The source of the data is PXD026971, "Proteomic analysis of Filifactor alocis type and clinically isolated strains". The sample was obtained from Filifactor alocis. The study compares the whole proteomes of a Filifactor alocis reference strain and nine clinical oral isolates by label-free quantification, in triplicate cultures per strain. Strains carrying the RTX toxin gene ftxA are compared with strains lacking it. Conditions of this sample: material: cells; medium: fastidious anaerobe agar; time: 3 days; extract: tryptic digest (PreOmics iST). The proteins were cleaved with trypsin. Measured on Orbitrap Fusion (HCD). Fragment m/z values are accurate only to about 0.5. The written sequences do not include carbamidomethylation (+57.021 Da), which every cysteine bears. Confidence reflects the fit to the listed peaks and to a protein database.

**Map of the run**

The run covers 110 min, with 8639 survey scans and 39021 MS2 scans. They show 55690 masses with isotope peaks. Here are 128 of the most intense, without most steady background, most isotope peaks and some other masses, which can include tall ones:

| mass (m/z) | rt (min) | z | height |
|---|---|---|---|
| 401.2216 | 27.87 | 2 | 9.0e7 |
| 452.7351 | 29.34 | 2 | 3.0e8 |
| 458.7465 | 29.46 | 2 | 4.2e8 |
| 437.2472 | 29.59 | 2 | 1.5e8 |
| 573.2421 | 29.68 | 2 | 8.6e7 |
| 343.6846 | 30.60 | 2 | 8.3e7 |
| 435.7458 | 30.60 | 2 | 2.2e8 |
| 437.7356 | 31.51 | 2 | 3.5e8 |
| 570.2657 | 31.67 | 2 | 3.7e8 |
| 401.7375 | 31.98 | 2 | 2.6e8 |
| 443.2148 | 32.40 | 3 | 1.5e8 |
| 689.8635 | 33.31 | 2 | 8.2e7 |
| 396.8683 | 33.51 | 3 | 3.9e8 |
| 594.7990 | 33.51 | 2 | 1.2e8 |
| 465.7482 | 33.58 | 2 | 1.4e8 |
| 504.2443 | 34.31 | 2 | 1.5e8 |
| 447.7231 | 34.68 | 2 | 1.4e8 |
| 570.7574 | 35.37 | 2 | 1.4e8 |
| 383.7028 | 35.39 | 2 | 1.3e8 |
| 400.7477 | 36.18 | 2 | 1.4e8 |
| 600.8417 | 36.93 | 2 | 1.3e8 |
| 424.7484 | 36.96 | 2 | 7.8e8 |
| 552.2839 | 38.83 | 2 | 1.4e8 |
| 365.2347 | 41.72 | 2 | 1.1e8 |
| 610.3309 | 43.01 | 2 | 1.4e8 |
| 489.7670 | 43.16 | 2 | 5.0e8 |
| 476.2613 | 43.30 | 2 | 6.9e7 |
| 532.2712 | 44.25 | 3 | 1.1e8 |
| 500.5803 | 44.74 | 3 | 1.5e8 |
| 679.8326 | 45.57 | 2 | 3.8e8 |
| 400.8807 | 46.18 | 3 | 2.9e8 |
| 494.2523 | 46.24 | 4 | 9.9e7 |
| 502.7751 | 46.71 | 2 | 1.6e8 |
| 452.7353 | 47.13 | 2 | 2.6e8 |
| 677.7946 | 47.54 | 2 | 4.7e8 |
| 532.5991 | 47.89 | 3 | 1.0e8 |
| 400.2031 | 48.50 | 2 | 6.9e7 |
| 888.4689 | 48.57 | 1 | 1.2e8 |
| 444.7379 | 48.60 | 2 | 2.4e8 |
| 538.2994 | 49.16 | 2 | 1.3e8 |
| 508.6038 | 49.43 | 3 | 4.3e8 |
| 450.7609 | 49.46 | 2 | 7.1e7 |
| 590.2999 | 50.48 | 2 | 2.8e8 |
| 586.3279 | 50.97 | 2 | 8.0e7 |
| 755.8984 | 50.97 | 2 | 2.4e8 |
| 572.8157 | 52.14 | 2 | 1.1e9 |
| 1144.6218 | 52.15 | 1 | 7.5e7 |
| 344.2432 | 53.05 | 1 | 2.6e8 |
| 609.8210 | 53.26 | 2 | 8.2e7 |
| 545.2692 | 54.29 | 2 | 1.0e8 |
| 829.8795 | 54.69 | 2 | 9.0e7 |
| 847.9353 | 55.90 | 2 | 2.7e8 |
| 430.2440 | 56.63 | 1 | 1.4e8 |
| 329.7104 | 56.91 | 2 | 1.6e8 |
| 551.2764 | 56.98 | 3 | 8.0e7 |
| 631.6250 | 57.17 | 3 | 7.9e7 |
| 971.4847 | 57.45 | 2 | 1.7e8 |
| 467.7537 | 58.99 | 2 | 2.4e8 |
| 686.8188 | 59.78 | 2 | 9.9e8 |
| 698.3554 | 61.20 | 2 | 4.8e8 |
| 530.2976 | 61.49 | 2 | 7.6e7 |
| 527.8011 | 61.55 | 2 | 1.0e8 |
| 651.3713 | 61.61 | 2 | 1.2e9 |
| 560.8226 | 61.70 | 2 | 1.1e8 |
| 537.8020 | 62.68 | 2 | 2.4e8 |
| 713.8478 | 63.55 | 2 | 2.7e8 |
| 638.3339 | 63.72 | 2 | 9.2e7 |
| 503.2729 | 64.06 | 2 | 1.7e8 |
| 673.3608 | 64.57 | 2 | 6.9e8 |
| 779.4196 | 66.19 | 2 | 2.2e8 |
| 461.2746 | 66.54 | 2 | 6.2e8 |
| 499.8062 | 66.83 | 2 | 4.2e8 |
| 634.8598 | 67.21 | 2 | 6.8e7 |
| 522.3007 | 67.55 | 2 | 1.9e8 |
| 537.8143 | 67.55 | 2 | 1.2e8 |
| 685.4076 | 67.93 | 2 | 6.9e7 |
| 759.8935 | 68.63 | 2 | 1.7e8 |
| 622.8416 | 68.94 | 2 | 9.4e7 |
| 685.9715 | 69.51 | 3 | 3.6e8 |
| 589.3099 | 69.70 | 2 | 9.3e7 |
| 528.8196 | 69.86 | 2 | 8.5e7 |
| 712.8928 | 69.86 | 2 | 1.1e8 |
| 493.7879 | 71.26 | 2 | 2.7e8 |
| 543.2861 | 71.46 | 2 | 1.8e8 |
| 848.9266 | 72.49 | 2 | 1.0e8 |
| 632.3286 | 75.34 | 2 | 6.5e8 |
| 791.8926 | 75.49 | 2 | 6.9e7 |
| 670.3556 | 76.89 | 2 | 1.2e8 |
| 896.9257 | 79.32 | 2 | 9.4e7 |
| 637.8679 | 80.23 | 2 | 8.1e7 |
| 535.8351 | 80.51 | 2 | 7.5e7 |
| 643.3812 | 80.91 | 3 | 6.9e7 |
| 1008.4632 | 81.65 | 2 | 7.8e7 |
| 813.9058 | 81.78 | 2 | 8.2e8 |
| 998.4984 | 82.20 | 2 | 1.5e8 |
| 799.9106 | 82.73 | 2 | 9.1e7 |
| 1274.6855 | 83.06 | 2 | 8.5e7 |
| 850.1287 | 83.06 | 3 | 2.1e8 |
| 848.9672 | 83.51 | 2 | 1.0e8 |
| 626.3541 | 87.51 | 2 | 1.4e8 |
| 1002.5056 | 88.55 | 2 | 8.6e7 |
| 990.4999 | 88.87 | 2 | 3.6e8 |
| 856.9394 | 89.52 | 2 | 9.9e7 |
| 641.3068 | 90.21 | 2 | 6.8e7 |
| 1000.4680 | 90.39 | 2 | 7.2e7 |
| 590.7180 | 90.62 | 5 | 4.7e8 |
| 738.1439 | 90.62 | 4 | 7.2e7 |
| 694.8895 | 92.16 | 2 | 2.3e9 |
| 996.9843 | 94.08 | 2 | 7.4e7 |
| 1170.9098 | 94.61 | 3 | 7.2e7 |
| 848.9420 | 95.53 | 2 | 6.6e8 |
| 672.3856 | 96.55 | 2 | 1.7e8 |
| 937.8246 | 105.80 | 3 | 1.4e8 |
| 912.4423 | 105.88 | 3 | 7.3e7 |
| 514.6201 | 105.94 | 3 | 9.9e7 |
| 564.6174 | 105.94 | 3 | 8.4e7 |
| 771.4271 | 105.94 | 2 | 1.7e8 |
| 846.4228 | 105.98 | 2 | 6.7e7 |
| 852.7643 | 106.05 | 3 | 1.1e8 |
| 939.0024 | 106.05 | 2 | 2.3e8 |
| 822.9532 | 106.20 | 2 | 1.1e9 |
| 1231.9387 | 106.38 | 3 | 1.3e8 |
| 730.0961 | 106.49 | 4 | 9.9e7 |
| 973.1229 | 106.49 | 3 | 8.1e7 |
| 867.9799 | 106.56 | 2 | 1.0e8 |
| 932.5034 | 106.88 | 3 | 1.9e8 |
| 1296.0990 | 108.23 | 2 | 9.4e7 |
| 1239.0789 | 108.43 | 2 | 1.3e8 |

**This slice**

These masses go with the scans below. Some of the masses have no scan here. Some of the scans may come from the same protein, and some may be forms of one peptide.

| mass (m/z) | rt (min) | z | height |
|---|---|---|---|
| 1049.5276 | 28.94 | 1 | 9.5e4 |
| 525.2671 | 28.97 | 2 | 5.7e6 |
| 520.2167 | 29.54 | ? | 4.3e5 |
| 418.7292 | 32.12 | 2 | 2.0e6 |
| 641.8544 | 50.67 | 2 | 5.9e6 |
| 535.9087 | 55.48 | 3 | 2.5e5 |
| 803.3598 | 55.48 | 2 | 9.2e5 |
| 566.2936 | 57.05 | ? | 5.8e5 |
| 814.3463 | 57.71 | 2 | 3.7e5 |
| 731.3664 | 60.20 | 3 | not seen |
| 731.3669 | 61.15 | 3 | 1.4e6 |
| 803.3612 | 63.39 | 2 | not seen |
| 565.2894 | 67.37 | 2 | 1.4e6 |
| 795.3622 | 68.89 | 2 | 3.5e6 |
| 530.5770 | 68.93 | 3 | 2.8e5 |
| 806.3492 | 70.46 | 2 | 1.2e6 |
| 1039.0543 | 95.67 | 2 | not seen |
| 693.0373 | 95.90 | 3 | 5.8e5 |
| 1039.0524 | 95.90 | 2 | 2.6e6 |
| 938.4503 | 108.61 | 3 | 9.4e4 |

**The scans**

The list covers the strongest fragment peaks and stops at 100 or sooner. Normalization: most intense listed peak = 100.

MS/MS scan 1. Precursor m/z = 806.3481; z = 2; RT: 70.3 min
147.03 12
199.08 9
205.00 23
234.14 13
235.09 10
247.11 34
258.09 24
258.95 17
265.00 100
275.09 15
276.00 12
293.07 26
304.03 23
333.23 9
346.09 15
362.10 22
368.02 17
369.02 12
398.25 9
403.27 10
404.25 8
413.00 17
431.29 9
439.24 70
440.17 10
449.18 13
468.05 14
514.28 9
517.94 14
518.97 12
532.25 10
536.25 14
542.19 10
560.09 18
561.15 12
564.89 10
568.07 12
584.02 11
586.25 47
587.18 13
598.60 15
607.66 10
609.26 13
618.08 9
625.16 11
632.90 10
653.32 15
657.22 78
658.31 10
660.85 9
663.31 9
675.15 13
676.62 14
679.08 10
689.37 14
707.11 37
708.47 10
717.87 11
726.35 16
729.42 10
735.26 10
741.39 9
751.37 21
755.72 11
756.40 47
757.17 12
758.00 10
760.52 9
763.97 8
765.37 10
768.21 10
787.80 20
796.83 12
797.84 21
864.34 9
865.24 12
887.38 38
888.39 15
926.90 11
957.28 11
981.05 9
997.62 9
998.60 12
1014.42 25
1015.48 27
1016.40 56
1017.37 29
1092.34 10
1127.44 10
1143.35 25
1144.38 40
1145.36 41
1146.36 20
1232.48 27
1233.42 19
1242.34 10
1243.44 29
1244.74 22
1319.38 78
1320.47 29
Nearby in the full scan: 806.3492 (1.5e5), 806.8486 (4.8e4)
Peak annotations:
a_2 265.00
y_5 657.22
y_11 1319.38
y_3 439.24
y_8 1016.40
y_4 586.25
y_6 756.40
y_9 1145.36
y_7 887.38
b_6-H2O 707.11
y_11 M+1 1320.47
y_8 M+1 1017.37
y_10 1232.48
b_2 293.07
y_2-H2O 258.09
b_3-H2O 362.10
y_9 M+1 1146.36
y_10 M+1 1233.42
y_7 M+1 888.39
b_2-H2O 275.09
y_4 M+1 587.18
b_4-H2O 449.18
y_1 147.03
y_3 M+1 440.17
y_5 M+1 658.31
y_9-H2O 1127.44
Sequence: EYSSEEMVAFYEK - near certain, 99%

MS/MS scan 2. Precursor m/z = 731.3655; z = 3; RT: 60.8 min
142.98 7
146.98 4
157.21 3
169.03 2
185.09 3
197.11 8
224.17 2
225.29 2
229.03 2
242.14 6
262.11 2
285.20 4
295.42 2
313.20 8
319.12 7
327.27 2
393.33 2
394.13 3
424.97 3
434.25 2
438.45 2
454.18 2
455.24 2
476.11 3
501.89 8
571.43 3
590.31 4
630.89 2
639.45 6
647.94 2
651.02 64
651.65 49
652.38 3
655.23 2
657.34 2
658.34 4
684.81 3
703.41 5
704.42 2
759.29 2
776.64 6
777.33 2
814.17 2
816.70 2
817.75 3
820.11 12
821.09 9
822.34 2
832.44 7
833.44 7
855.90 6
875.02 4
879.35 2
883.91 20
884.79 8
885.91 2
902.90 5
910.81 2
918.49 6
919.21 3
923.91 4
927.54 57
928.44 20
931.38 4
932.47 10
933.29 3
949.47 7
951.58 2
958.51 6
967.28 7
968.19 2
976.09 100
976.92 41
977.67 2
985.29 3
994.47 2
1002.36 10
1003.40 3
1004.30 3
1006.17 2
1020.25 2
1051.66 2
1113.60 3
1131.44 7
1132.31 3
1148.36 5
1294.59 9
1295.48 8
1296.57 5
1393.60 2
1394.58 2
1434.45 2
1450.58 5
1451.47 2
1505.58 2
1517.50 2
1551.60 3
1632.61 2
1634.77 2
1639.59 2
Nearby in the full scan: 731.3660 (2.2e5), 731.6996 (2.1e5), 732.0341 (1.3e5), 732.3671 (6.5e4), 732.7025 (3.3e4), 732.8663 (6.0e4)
Peak annotations:
y_19++ 976.09
y_19+++ 651.02
y_18++ 927.54
y_17++ 883.91
y_15++ 820.11
y_9 1002.36
y_11 1294.59
y_11 M+1 1295.48
y_10 1131.44
b_2 142.98
y_7 832.44
y_3 319.12
b_3 242.14
y_13 1450.58
y_6 703.41
y_8 931.38
y_1 146.98
y_5 590.31
y_14 1551.60
y_10 M+1 1132.31
y_9 M+1 1003.40
y_11++ 647.94
y_2 262.11
y_13 M+1 1451.47
y_12 1393.60
y_6 M+1 704.42
Sequence: AAVPSGASTGVYEAVELRDGDK - near certain, 99%

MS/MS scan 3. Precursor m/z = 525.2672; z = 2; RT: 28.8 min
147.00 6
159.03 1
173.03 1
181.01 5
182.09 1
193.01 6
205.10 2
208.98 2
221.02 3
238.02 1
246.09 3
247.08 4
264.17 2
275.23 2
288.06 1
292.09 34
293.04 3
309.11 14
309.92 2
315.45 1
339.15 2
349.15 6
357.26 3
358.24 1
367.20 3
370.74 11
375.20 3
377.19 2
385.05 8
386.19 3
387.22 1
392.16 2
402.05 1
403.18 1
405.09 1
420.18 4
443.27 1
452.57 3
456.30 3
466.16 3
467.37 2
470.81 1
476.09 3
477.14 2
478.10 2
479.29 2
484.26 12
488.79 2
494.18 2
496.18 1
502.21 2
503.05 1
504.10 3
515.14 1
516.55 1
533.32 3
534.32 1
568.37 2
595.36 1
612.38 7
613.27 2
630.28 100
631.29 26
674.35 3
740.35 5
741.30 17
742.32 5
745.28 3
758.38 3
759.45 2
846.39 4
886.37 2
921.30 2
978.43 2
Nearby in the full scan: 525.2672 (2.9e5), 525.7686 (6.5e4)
Peak annotations:
y_6 630.28
b_3 292.09
y_6 M+1 631.29
y_7-NH3 741.30
y_7-H2O++ 370.74
y_6-H2O 612.38
y_1 147.00
y_7-NH3 M+1 742.32
y_7-H2O 740.35
b_4 420.18
y_5 533.32
y_7 758.38
y_3 375.20
y_2 246.09
y_3-H2O 357.26
y_9 978.43
y_7 M+1 759.45
y_5 M+1 534.32
Sequence: AGYQPGTEVK - near certain, 99%

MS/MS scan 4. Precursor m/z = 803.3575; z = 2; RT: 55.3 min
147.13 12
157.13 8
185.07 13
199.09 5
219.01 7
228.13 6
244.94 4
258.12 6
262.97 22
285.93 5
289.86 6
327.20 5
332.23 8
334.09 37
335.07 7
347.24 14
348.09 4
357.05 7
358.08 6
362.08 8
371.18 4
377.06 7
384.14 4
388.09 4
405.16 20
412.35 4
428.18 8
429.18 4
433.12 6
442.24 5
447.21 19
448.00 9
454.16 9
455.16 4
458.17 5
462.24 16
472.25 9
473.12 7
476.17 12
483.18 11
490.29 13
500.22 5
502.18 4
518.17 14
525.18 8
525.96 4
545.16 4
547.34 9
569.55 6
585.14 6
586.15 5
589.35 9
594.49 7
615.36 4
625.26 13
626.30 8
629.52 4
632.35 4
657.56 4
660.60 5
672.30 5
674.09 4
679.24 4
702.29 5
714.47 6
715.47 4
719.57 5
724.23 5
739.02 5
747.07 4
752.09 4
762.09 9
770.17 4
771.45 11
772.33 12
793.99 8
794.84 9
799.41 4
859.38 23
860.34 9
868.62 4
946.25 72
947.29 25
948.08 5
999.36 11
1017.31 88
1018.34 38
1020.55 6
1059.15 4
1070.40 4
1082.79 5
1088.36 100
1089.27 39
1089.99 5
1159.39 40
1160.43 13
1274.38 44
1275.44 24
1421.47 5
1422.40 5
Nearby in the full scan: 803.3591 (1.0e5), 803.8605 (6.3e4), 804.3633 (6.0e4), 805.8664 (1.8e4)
Peak annotations:
y_10 1088.36
y_9 1017.31
y_8 946.25
y_12 1274.38
y_11 1159.39
y_10 M+1 1089.27
y_9 M+1 1018.34
y_8 M+1 947.29
y_12 M+1 1275.44
y_7 859.38
b_4 447.21
y_4 462.24
y_3 347.24
b_5 518.17
y_11 M+1 1160.43
y_5 625.26
a_5 490.29
b_2 185.07
y_1 147.13
y_6 772.33
y_9-H2O 999.36
y_7 M+1 860.34
b_6 589.35
b_3 332.23
a_2 157.13
y_2-H2O 258.12
y_13 M+1 1422.40
y_13 1421.47
b_5-H2O 500.22
y_10-H2O 1070.40
Sequence: IAM(+15.99)DAAASSFYDAEK - near certain, 99%

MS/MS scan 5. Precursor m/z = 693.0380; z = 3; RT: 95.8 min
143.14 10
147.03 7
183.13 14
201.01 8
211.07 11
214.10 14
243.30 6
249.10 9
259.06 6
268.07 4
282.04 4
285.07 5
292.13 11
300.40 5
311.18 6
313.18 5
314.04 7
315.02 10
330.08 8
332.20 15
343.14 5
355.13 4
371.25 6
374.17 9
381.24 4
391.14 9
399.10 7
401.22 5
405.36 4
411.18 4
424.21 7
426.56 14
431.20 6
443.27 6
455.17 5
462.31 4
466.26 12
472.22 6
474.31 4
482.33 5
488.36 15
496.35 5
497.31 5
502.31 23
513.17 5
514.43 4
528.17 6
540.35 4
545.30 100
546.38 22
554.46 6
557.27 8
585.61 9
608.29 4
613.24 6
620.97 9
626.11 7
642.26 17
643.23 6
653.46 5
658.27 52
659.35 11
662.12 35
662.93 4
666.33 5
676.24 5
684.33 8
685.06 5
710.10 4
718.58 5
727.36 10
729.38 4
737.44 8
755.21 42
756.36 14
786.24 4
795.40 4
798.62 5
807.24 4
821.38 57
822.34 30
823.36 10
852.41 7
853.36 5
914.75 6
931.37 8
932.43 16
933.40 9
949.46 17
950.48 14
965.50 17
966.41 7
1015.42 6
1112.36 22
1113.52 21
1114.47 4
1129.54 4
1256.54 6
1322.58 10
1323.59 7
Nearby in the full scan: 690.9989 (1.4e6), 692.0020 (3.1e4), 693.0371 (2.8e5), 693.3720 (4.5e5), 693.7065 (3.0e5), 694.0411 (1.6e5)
Peak annotations:
y_6 545.30
y_8 821.38
y_7 658.27
b_8 755.21
y_12++ 662.12
y_8 M+1 822.34
y_6 M+1 546.38
y_9 949.46
b_10 965.50
b_7 642.26
y_17++ or y_9-NH3 932.43
y_3 332.20
y_5 488.36
b_3 214.10
b_8 M+1 756.36
y_7 M+1 659.35
b_2 143.14
y_12 1322.58
a_8 727.36
b_8-H2O 737.44
b_10 M+1 966.41
b_9 852.41
y_12 M+1 1323.59
y_1 147.03
b_12 1256.54
y_4 431.20
b_5 472.22
b_7 M+1 643.23
b_4 343.14
y_8++ 411.18
Sequence: AAAEELGLPLYQYLGGVNAK - near certain, 99%

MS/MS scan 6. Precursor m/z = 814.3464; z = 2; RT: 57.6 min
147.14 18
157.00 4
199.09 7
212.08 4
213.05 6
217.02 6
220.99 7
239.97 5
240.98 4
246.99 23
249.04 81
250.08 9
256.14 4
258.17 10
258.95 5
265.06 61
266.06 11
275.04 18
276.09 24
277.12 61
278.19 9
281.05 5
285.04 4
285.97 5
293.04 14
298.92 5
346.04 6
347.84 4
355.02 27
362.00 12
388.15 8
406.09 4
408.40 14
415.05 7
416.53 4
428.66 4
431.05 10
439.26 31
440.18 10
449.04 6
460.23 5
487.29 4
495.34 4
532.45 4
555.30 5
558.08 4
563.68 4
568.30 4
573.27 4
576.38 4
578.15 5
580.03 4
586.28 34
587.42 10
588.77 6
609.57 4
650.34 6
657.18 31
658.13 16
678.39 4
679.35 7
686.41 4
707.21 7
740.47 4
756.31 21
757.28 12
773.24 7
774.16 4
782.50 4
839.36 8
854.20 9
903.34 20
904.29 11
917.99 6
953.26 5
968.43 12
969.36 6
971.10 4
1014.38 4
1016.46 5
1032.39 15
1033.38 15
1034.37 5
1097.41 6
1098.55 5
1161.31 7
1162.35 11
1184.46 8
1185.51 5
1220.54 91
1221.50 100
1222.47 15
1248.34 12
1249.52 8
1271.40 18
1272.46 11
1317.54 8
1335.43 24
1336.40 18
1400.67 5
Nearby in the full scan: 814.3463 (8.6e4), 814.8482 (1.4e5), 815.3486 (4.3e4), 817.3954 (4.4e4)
Relative to scan 1, this peptide measures about 16.00 Da heavier. The peaks in common include that scan's b_2, y_1, y_3, y_4, y_5 and y_6. Moved by the same mass: scan 1's y_7 to 903.34, y_8 to 1032.39, y_10 to 1248.34, y_11 to 1335.43.
Peak annotations:
a_2 265.06
y_4 586.28
y_3 439.26
y_5 657.18
y_2 276.09
y_11 1335.43
y_6 756.31
y_7 903.34
y_1 147.14
y_11 M+1 1336.40
b_2-H2O 275.04
y_5 M+1 658.13
y_8 1032.39
b_2 293.04
b_3-H2O 362.00
y_10 1248.34
y_6 M+1 757.28
y_7 M+1 904.29
y_4 M+1 587.42
y_3 M+1 440.18
y_2-H2O 258.17
b_7-H2O 854.20
y_10 M+1 1249.52
y_11-H2O 1317.54
b_6-H2O 707.21
b_4-H2O 449.04
b_5-H2O 578.15
b_8-H2O 953.26
Sequence: EYSSEEM(+15.99)VAFYEK - near certain, 99%

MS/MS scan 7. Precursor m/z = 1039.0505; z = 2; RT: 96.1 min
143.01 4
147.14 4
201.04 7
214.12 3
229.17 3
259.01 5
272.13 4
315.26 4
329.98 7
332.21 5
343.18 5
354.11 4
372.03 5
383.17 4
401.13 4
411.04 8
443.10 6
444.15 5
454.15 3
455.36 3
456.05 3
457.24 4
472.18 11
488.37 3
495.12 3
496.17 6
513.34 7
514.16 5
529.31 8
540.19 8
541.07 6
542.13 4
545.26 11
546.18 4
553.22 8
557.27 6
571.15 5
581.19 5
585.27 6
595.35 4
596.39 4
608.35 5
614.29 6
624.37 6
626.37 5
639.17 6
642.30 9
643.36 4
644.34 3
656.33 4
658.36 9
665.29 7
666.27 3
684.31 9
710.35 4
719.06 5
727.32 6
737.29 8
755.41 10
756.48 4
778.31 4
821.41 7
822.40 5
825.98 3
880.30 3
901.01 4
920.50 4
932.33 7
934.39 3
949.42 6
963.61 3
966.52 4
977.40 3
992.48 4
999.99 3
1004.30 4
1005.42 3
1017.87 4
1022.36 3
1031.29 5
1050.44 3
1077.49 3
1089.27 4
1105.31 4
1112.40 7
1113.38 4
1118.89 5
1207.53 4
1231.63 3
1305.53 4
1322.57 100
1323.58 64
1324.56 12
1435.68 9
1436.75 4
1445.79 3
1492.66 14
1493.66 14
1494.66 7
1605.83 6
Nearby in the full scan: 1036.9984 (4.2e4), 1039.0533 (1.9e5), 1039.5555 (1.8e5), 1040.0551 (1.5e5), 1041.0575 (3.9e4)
The same neutral mass as scan 5, at another charge and at about the same time. Shared peaks include that scan's y_1, y_3, y_5, y_6, y_7, y_8, y_9 and y_12.
Peak annotations:
y_12 1322.57
y_12 M+1 1323.58
y_14 M+1 1493.66
y_14 1492.66
b_5 472.18
y_6 545.26
b_8 755.41
b_7 642.30
y_7 658.36
y_13 1435.68
b_8-H2O 737.29
y_2-NH3 201.04
y_8 821.41
a_8 727.32
y_9 949.42
b_6 585.27
y_15 1605.83
a_7 614.29
a_6 557.27
y_3 332.21
b_4 343.18
y_1 147.14
y_13 M+1 1436.75
y_6 M+1 546.18
b_8 M+1 756.48
b_2 143.01
b_7 M+1 643.36
b_3 214.12
b_5-H2O 454.15
y_5 488.37
Sequence: AAAEELGLPLYQYLGGVNAK - near certain, 99%

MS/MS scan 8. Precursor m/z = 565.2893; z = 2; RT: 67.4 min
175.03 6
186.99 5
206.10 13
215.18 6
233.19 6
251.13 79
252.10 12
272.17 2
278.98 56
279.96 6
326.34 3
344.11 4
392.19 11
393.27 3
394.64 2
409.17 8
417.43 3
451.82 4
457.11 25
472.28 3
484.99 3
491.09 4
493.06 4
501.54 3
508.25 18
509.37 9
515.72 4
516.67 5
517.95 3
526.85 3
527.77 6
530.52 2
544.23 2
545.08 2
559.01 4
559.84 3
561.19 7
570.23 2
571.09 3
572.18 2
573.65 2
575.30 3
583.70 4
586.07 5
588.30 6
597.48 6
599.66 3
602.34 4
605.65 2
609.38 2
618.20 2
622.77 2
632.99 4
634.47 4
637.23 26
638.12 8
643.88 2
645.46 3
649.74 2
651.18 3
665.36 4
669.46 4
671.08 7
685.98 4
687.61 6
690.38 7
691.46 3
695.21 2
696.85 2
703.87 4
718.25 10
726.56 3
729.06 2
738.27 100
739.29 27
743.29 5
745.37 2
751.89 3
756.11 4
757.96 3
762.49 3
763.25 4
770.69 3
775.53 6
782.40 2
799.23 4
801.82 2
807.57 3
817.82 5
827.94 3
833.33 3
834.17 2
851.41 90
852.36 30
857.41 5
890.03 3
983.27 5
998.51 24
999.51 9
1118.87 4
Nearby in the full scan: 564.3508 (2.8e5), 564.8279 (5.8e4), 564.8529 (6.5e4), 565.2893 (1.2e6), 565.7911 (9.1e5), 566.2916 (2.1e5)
Peak annotations:
y_6 738.27
y_7 851.41
a_2 251.13
b_2 278.98
y_7 M+1 852.36
y_6 M+1 739.29
y_5 637.23
y_8 998.51
y_4 508.25
b_3 392.19
y_8 M+1 999.51
y_5 M+1 638.12
y_3 409.17
y_1 175.03
b_3 M+1 393.27
Sequence: MFITEVYAR - near certain, 99%

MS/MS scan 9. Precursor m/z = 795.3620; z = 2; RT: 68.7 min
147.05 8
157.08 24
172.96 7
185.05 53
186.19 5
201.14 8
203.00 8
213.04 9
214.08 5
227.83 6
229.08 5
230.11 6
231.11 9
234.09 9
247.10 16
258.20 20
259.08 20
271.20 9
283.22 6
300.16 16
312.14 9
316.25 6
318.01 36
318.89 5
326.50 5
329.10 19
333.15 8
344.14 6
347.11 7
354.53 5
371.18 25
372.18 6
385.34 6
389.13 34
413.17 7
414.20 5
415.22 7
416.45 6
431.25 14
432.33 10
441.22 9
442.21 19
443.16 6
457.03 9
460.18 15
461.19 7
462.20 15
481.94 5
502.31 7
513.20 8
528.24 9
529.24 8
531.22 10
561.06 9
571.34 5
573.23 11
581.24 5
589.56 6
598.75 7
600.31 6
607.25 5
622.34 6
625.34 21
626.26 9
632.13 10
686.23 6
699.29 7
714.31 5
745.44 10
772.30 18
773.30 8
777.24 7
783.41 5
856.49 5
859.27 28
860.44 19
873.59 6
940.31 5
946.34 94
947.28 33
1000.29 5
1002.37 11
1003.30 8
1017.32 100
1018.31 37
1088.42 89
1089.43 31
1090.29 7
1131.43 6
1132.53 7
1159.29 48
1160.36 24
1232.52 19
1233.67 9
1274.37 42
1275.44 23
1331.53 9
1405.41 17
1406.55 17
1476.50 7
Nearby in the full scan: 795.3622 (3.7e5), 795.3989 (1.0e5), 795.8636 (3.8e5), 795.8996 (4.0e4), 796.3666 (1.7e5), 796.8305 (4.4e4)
Against scan 4, the neutral mass is about 15.99 Da lighter. The peaks in common include that scan's y_5, y_6, y_7, y_8, y_9, y_10, y_11 and y_12. Moved by the same mass: that scan's b_4 to 431.25, b_6 to 573.23, y_13 to 1405.41.
Peak annotations:
y_9 1017.32
y_8 946.34
y_10 1088.42
b_2 185.05
y_11 1159.29
y_12 1274.37
y_9 M+1 1018.31
y_8 M+1 947.28
y_10 M+1 1089.43
y_7 859.27
y_11 M+1 1160.36
a_2 157.08
y_12 M+1 1275.44
y_5 625.34
y_2-NH3 259.08
y_3-H2O 329.10
y_7 M+1 860.44
y_6 772.30
y_13 1405.41
y_13 M+1 1406.55
y_4 462.20
b_4 431.25
b_6 573.23
y_6 M+1 773.30
y_1 147.05
b_4-H2O 413.17
y_3 347.11
y_14 1476.50
y_9-NH3 1000.29
y_5-H2O 607.25
Sequence: IAMDAAASSFYDAEK - near certain, 99%

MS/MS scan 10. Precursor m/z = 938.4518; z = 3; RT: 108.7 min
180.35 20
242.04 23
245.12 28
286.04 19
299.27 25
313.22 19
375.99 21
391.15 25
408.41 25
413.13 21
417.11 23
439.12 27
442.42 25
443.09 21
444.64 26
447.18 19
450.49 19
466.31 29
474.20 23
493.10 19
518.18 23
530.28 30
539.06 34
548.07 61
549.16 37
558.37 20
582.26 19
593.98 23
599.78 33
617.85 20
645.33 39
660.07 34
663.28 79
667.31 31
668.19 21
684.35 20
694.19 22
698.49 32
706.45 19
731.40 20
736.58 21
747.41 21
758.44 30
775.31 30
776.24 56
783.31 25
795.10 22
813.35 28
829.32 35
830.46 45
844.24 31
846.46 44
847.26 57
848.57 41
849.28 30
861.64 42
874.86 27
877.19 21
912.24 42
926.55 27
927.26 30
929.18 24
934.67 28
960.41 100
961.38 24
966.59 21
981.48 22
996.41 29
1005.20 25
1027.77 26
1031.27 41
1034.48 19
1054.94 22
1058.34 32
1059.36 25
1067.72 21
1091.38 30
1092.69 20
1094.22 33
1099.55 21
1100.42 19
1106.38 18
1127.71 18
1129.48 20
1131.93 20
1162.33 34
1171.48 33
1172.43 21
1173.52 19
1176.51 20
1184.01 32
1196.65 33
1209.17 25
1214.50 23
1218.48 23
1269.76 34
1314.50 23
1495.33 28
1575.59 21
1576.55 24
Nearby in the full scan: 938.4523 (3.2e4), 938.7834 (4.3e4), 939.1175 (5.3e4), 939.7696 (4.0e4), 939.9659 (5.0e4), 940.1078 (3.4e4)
Peak annotations:
y_9 960.41
y_6 663.28
y_5 548.07
y_8 847.26
y_7 776.24
b_15++ 861.64
b_21++ 1162.33
y_10 1091.38
b_16++ 927.26
y_9 M+1 961.38
b_14 M+1 1576.55
b_11 1218.48
b_14 1575.59
y_12++ 684.35
Sequence: LEGWSVFDQVGIDEFMIALDGTENK - very likely, 90%

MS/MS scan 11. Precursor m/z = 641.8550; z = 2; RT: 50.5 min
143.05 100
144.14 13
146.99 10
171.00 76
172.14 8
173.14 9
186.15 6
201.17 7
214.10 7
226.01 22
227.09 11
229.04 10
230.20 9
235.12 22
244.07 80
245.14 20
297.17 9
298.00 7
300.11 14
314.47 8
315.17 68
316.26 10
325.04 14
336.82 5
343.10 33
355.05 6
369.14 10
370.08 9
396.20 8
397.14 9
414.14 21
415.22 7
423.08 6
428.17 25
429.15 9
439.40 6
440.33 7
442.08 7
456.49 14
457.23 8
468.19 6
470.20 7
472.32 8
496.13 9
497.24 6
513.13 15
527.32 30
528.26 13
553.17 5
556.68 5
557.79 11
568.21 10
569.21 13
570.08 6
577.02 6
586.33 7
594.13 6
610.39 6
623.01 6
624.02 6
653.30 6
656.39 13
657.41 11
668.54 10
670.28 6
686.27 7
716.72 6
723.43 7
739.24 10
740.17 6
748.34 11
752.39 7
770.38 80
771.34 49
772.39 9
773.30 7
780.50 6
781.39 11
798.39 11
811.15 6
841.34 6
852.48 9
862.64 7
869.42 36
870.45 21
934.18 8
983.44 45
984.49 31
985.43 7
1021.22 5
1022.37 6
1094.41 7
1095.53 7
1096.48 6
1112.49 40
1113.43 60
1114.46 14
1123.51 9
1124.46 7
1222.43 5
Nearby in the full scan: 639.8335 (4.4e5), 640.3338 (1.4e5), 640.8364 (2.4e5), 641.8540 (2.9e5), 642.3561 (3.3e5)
Peak annotations:
a_2 143.05
y_2 244.07
y_7 770.38
b_2 171.00
y_3 315.17
y_7 M+1 771.34
y_9 983.44
y_10 1112.49
y_8 869.42
y_9 M+1 984.49
y_5 527.32
y_4 428.17
y_2-H2O 226.01
b_4 414.14
y_8 M+1 870.45
b_5 513.13
b_3 300.11
y_5 M+1 528.26
y_6 656.39
b_7-NH3 739.24
y_1 146.99
b_5-NH3 496.13
y_3-H2O 297.17
b_4-NH3 397.14
y_4 M+1 429.15
b_4-H2O 396.20
y_7-H2O 752.39
b_4 M+1 415.22
y_10-NH3 1095.53
y_10-H2O 1094.41
b_7-NH3 M+1 740.17
b_10-NH3 1022.37
y_10-NH3 M+1 1096.48
y_10++ 556.68
Sequence: AVENVNEVIAPK - near certain, 99%

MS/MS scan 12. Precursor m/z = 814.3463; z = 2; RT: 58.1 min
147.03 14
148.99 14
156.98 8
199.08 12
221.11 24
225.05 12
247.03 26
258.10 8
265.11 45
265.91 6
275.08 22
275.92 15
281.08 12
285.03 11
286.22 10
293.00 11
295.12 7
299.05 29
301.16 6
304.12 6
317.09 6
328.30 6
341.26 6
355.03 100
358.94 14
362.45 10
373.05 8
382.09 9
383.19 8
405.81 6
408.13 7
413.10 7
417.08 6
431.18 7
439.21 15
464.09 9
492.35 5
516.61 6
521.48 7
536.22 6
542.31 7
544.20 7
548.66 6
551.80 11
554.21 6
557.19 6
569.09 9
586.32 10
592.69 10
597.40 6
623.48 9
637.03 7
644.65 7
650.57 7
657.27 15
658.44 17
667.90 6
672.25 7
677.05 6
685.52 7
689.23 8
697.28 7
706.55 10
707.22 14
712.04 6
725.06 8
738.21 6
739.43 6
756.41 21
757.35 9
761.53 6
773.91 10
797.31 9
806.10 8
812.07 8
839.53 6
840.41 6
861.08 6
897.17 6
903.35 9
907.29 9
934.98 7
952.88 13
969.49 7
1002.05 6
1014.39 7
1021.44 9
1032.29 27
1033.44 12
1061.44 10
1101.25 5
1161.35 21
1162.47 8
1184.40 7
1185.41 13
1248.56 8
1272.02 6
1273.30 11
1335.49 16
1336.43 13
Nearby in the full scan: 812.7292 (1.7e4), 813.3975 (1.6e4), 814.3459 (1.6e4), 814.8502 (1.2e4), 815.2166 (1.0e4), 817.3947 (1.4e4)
The same precursor as scan 6. The peaks in common include that scan's y_3, y_4, y_5, y_6, y_7, y_8, y_10 and y_11.
Peak annotations:
a_2 265.11
y_8 1032.29
b_2-H2O 275.08
y_9 1161.35
y_6 756.41
y_11 1335.49
y_3 439.21
y_5 657.27
b_6-H2O 707.22
y_1 147.03
y_11 M+1 1336.43
y_8 M+1 1033.44
b_2 293.00
y_4 586.32
y_6 M+1 757.35
y_7 903.35
y_9 M+1 1162.47
b_6 725.06
y_2-H2O 258.10
y_10 1248.56
a_6 697.28
y_6-NH3 739.43
y_6-H2O 738.21
Sequence: EYSSEEM(+15.99)VAFYEK - near certain, 99%

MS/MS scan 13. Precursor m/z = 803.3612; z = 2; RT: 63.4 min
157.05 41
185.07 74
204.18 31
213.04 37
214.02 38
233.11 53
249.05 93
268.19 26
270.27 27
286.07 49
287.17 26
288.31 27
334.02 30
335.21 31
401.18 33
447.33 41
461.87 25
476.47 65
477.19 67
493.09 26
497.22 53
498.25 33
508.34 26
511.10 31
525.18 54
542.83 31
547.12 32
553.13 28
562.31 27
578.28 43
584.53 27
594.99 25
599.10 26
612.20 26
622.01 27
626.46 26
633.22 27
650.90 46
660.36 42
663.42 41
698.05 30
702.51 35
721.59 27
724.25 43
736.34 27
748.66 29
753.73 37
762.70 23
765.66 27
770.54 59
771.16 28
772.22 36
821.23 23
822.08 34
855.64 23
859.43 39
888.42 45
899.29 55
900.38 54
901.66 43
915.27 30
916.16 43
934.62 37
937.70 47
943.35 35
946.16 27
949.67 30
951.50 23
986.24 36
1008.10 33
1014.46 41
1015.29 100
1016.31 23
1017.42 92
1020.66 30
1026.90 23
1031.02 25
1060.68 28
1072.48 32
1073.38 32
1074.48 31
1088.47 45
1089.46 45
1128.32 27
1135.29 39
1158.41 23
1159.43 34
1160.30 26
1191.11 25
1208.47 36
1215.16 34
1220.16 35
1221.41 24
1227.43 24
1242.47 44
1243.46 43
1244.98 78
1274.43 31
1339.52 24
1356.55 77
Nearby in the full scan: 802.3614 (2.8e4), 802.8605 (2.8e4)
Same precursor as scan 4, but 8 min later. Recurring here: scan 4's b_4, y_6, y_7, y_8, y_9, y_10, y_11 and y_12.
Peak annotations:
y_9 1017.42
b_2 185.07
y_10 1088.47
b_7 660.36
a_2 157.05
b_4 447.33
y_7 859.43
y_6 772.22
y_11 1159.43
y_12 1274.43
y_8 946.16
y_11 M+1 1160.30
Sequence: IAM(+15.99)DAAASSFYDAEK - very likely, 90%

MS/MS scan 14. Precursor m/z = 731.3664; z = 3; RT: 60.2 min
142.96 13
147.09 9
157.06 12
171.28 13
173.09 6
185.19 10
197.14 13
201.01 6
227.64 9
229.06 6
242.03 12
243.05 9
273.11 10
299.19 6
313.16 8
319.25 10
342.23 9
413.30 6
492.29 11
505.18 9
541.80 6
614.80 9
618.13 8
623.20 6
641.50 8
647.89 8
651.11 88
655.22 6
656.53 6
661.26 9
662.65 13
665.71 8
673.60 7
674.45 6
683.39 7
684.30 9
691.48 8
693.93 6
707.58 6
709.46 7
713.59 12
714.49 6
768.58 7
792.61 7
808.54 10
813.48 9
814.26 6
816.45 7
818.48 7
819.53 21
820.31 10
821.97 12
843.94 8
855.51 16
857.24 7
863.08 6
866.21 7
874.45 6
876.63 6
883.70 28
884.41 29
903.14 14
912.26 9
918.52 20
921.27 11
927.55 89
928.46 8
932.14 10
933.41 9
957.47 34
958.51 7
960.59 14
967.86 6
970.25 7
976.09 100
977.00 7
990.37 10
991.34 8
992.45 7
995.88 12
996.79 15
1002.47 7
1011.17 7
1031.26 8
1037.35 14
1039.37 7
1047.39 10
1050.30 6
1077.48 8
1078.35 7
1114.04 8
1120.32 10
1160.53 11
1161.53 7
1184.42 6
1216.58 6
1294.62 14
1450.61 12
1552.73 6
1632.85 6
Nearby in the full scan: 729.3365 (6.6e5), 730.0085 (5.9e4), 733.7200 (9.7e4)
Same precursor as scan 2. Recurring here: that scan's y_3, y_9, y_11, y_11++, y_13, y_18++, y_19++ and y_19+++.
Peak annotations:
y_19++ 976.09
y_18++ 927.55
y_19+++ 651.11
y_17++ 884.41
y_18-H2O++ 918.52
y_16++ 855.51
y_11 1294.62
b_2 142.96
y_13 1450.61
b_3 242.03
y_3 319.25
y_20+++ 684.30
y_1 147.09
y_11++ 647.89
y_9 1002.47
b_8-H2O 623.20
Sequence: AAVPSGASTGVYEAVELRDGDK - near certain, 99%

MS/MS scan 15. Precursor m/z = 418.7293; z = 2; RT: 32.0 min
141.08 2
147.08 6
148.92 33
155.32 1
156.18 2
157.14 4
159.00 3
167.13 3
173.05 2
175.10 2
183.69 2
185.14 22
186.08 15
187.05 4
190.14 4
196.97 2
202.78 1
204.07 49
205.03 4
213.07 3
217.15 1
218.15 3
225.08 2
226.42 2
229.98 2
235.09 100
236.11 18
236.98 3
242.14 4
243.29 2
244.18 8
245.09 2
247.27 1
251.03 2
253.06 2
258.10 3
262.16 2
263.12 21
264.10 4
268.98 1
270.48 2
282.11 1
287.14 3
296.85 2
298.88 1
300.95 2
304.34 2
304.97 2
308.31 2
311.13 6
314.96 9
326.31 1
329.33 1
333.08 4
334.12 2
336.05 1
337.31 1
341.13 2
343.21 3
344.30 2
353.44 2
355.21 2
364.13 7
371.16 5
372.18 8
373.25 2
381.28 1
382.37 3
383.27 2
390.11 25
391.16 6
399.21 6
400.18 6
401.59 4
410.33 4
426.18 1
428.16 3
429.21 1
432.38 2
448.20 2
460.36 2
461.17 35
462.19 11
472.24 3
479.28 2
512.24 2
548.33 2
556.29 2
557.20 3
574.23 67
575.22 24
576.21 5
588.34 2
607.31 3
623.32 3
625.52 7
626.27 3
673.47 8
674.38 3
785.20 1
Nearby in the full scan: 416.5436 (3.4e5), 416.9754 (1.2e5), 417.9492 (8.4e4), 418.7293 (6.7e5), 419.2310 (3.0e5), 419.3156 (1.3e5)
Peak annotations:
a_2 235.09
y_6 574.23
y_2 204.07
y_5 461.17
y_4 390.11
y_6 M+1 575.22
b_2 263.12
y_5 M+1 462.19
y_7 673.47
y_4-H2O 372.18
y_1 147.08
y_4 M+1 391.16
y_3 333.08
y_7 M+1 674.38
y_6-NH3 557.20
y_4-H2O M+1 373.25
Sequence: YVLAGEGK - near certain, 99%

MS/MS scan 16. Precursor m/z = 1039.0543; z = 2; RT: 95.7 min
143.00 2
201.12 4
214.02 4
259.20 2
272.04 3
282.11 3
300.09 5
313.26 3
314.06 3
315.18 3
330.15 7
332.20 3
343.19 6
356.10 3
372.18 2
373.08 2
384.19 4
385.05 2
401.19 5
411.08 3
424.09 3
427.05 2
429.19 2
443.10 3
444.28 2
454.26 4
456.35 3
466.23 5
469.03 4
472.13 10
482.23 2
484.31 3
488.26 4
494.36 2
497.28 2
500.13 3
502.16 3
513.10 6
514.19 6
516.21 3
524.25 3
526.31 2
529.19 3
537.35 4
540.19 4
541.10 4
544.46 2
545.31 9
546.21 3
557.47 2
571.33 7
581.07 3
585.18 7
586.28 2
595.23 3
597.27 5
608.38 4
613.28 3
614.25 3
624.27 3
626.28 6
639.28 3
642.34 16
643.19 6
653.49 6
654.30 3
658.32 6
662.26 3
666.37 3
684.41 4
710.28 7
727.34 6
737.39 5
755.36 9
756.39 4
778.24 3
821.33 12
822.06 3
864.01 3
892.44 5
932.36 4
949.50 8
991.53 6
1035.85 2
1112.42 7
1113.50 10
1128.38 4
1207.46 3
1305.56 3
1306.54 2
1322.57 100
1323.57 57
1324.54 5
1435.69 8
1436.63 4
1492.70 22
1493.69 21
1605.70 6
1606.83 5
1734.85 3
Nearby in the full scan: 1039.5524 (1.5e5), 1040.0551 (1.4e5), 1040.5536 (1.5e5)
The same neutral mass as scan 5, at another charge and at about the same time. Recurring here: that scan's b_8, y_3, y_5, y_6, y_7, y_8, y_9 and y_12.
Peak annotations:
y_12 1322.57
y_12 M+1 1323.57
y_14 1492.70
y_14 M+1 1493.69
b_7 642.34
y_8 821.33
b_5 472.13
y_6 545.31
b_8 755.36
y_13 1435.69
y_9 949.50
y_10 1112.42
b_6 585.18
y_15 1605.70
y_7 658.32
b_4 343.19
a_8 727.34
b_7 M+1 643.19
y_15 M+1 1606.83
b_8-H2O 737.39
y_2-NH3 201.12
b_8 M+1 756.39
y_13 M+1 1436.63
y_5 488.26
b_11 1128.38
b_3 214.02
b_5-H2O 454.26
y_3-H2O 314.06
b_7-H2O 624.27
y_12-NH3 1305.56
a_7 614.25
y_3 332.20
y_16 1734.85
y_6 M+1 546.21
b_2 143.00
y_12-NH3 M+1 1306.54
b_6 M+1 586.28
Sequence: AAAEELGLPLYQYLGGVNAK - near certain, 99%

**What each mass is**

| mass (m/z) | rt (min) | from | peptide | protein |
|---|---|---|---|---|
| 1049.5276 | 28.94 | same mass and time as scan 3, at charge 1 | AGYQPGTEVK | eno |
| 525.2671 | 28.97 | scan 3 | AGYQPGTEVK | eno |
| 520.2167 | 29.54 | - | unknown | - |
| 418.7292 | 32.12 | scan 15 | YVLAGEGK | eno |
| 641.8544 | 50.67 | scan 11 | AVENVNEVIAPK | eno |
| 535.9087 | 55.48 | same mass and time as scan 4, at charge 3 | IAM(+15.99)DAAASSFYDAEK | eno |
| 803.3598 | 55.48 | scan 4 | IAM(+15.99)DAAASSFYDAEK | eno |
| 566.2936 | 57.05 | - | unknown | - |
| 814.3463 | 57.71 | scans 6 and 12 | EYSSEEM(+15.99)VAFYEK | eno |
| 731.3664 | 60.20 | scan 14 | AAVPSGASTGVYEAVELRDGDK | eno |
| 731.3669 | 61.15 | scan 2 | AAVPSGASTGVYEAVELRDGDK | eno |
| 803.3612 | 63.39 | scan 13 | IAM(+15.99)DAAASSFYDAEK | eno |
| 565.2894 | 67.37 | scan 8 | MFITEVYAR | eno |
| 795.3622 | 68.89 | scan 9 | IAMDAAASSFYDAEK | eno |
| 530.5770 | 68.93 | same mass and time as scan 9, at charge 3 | IAMDAAASSFYDAEK | eno |
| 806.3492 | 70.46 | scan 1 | EYSSEEMVAFYEK | eno |
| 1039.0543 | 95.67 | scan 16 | AAAEELGLPLYQYLGGVNAK | eno |
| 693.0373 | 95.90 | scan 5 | AAAEELGLPLYQYLGGVNAK | eno |
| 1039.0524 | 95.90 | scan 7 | AAAEELGLPLYQYLGGVNAK | eno |
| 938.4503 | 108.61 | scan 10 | LEGWSVFDQVGIDEFMIALDGTENK | eno |

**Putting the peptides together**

- Scans 1, 2, 3, 4, 5, 6, 7, 8, 9, 10, 11, 12, 13, 14, 15 and 16: 9 peptides of Enolase (eno, D6GSK6). These scans cover residues 1-9, 34-55, 66-102, 120-139, 228-252 and 255-275 of its 430 residues.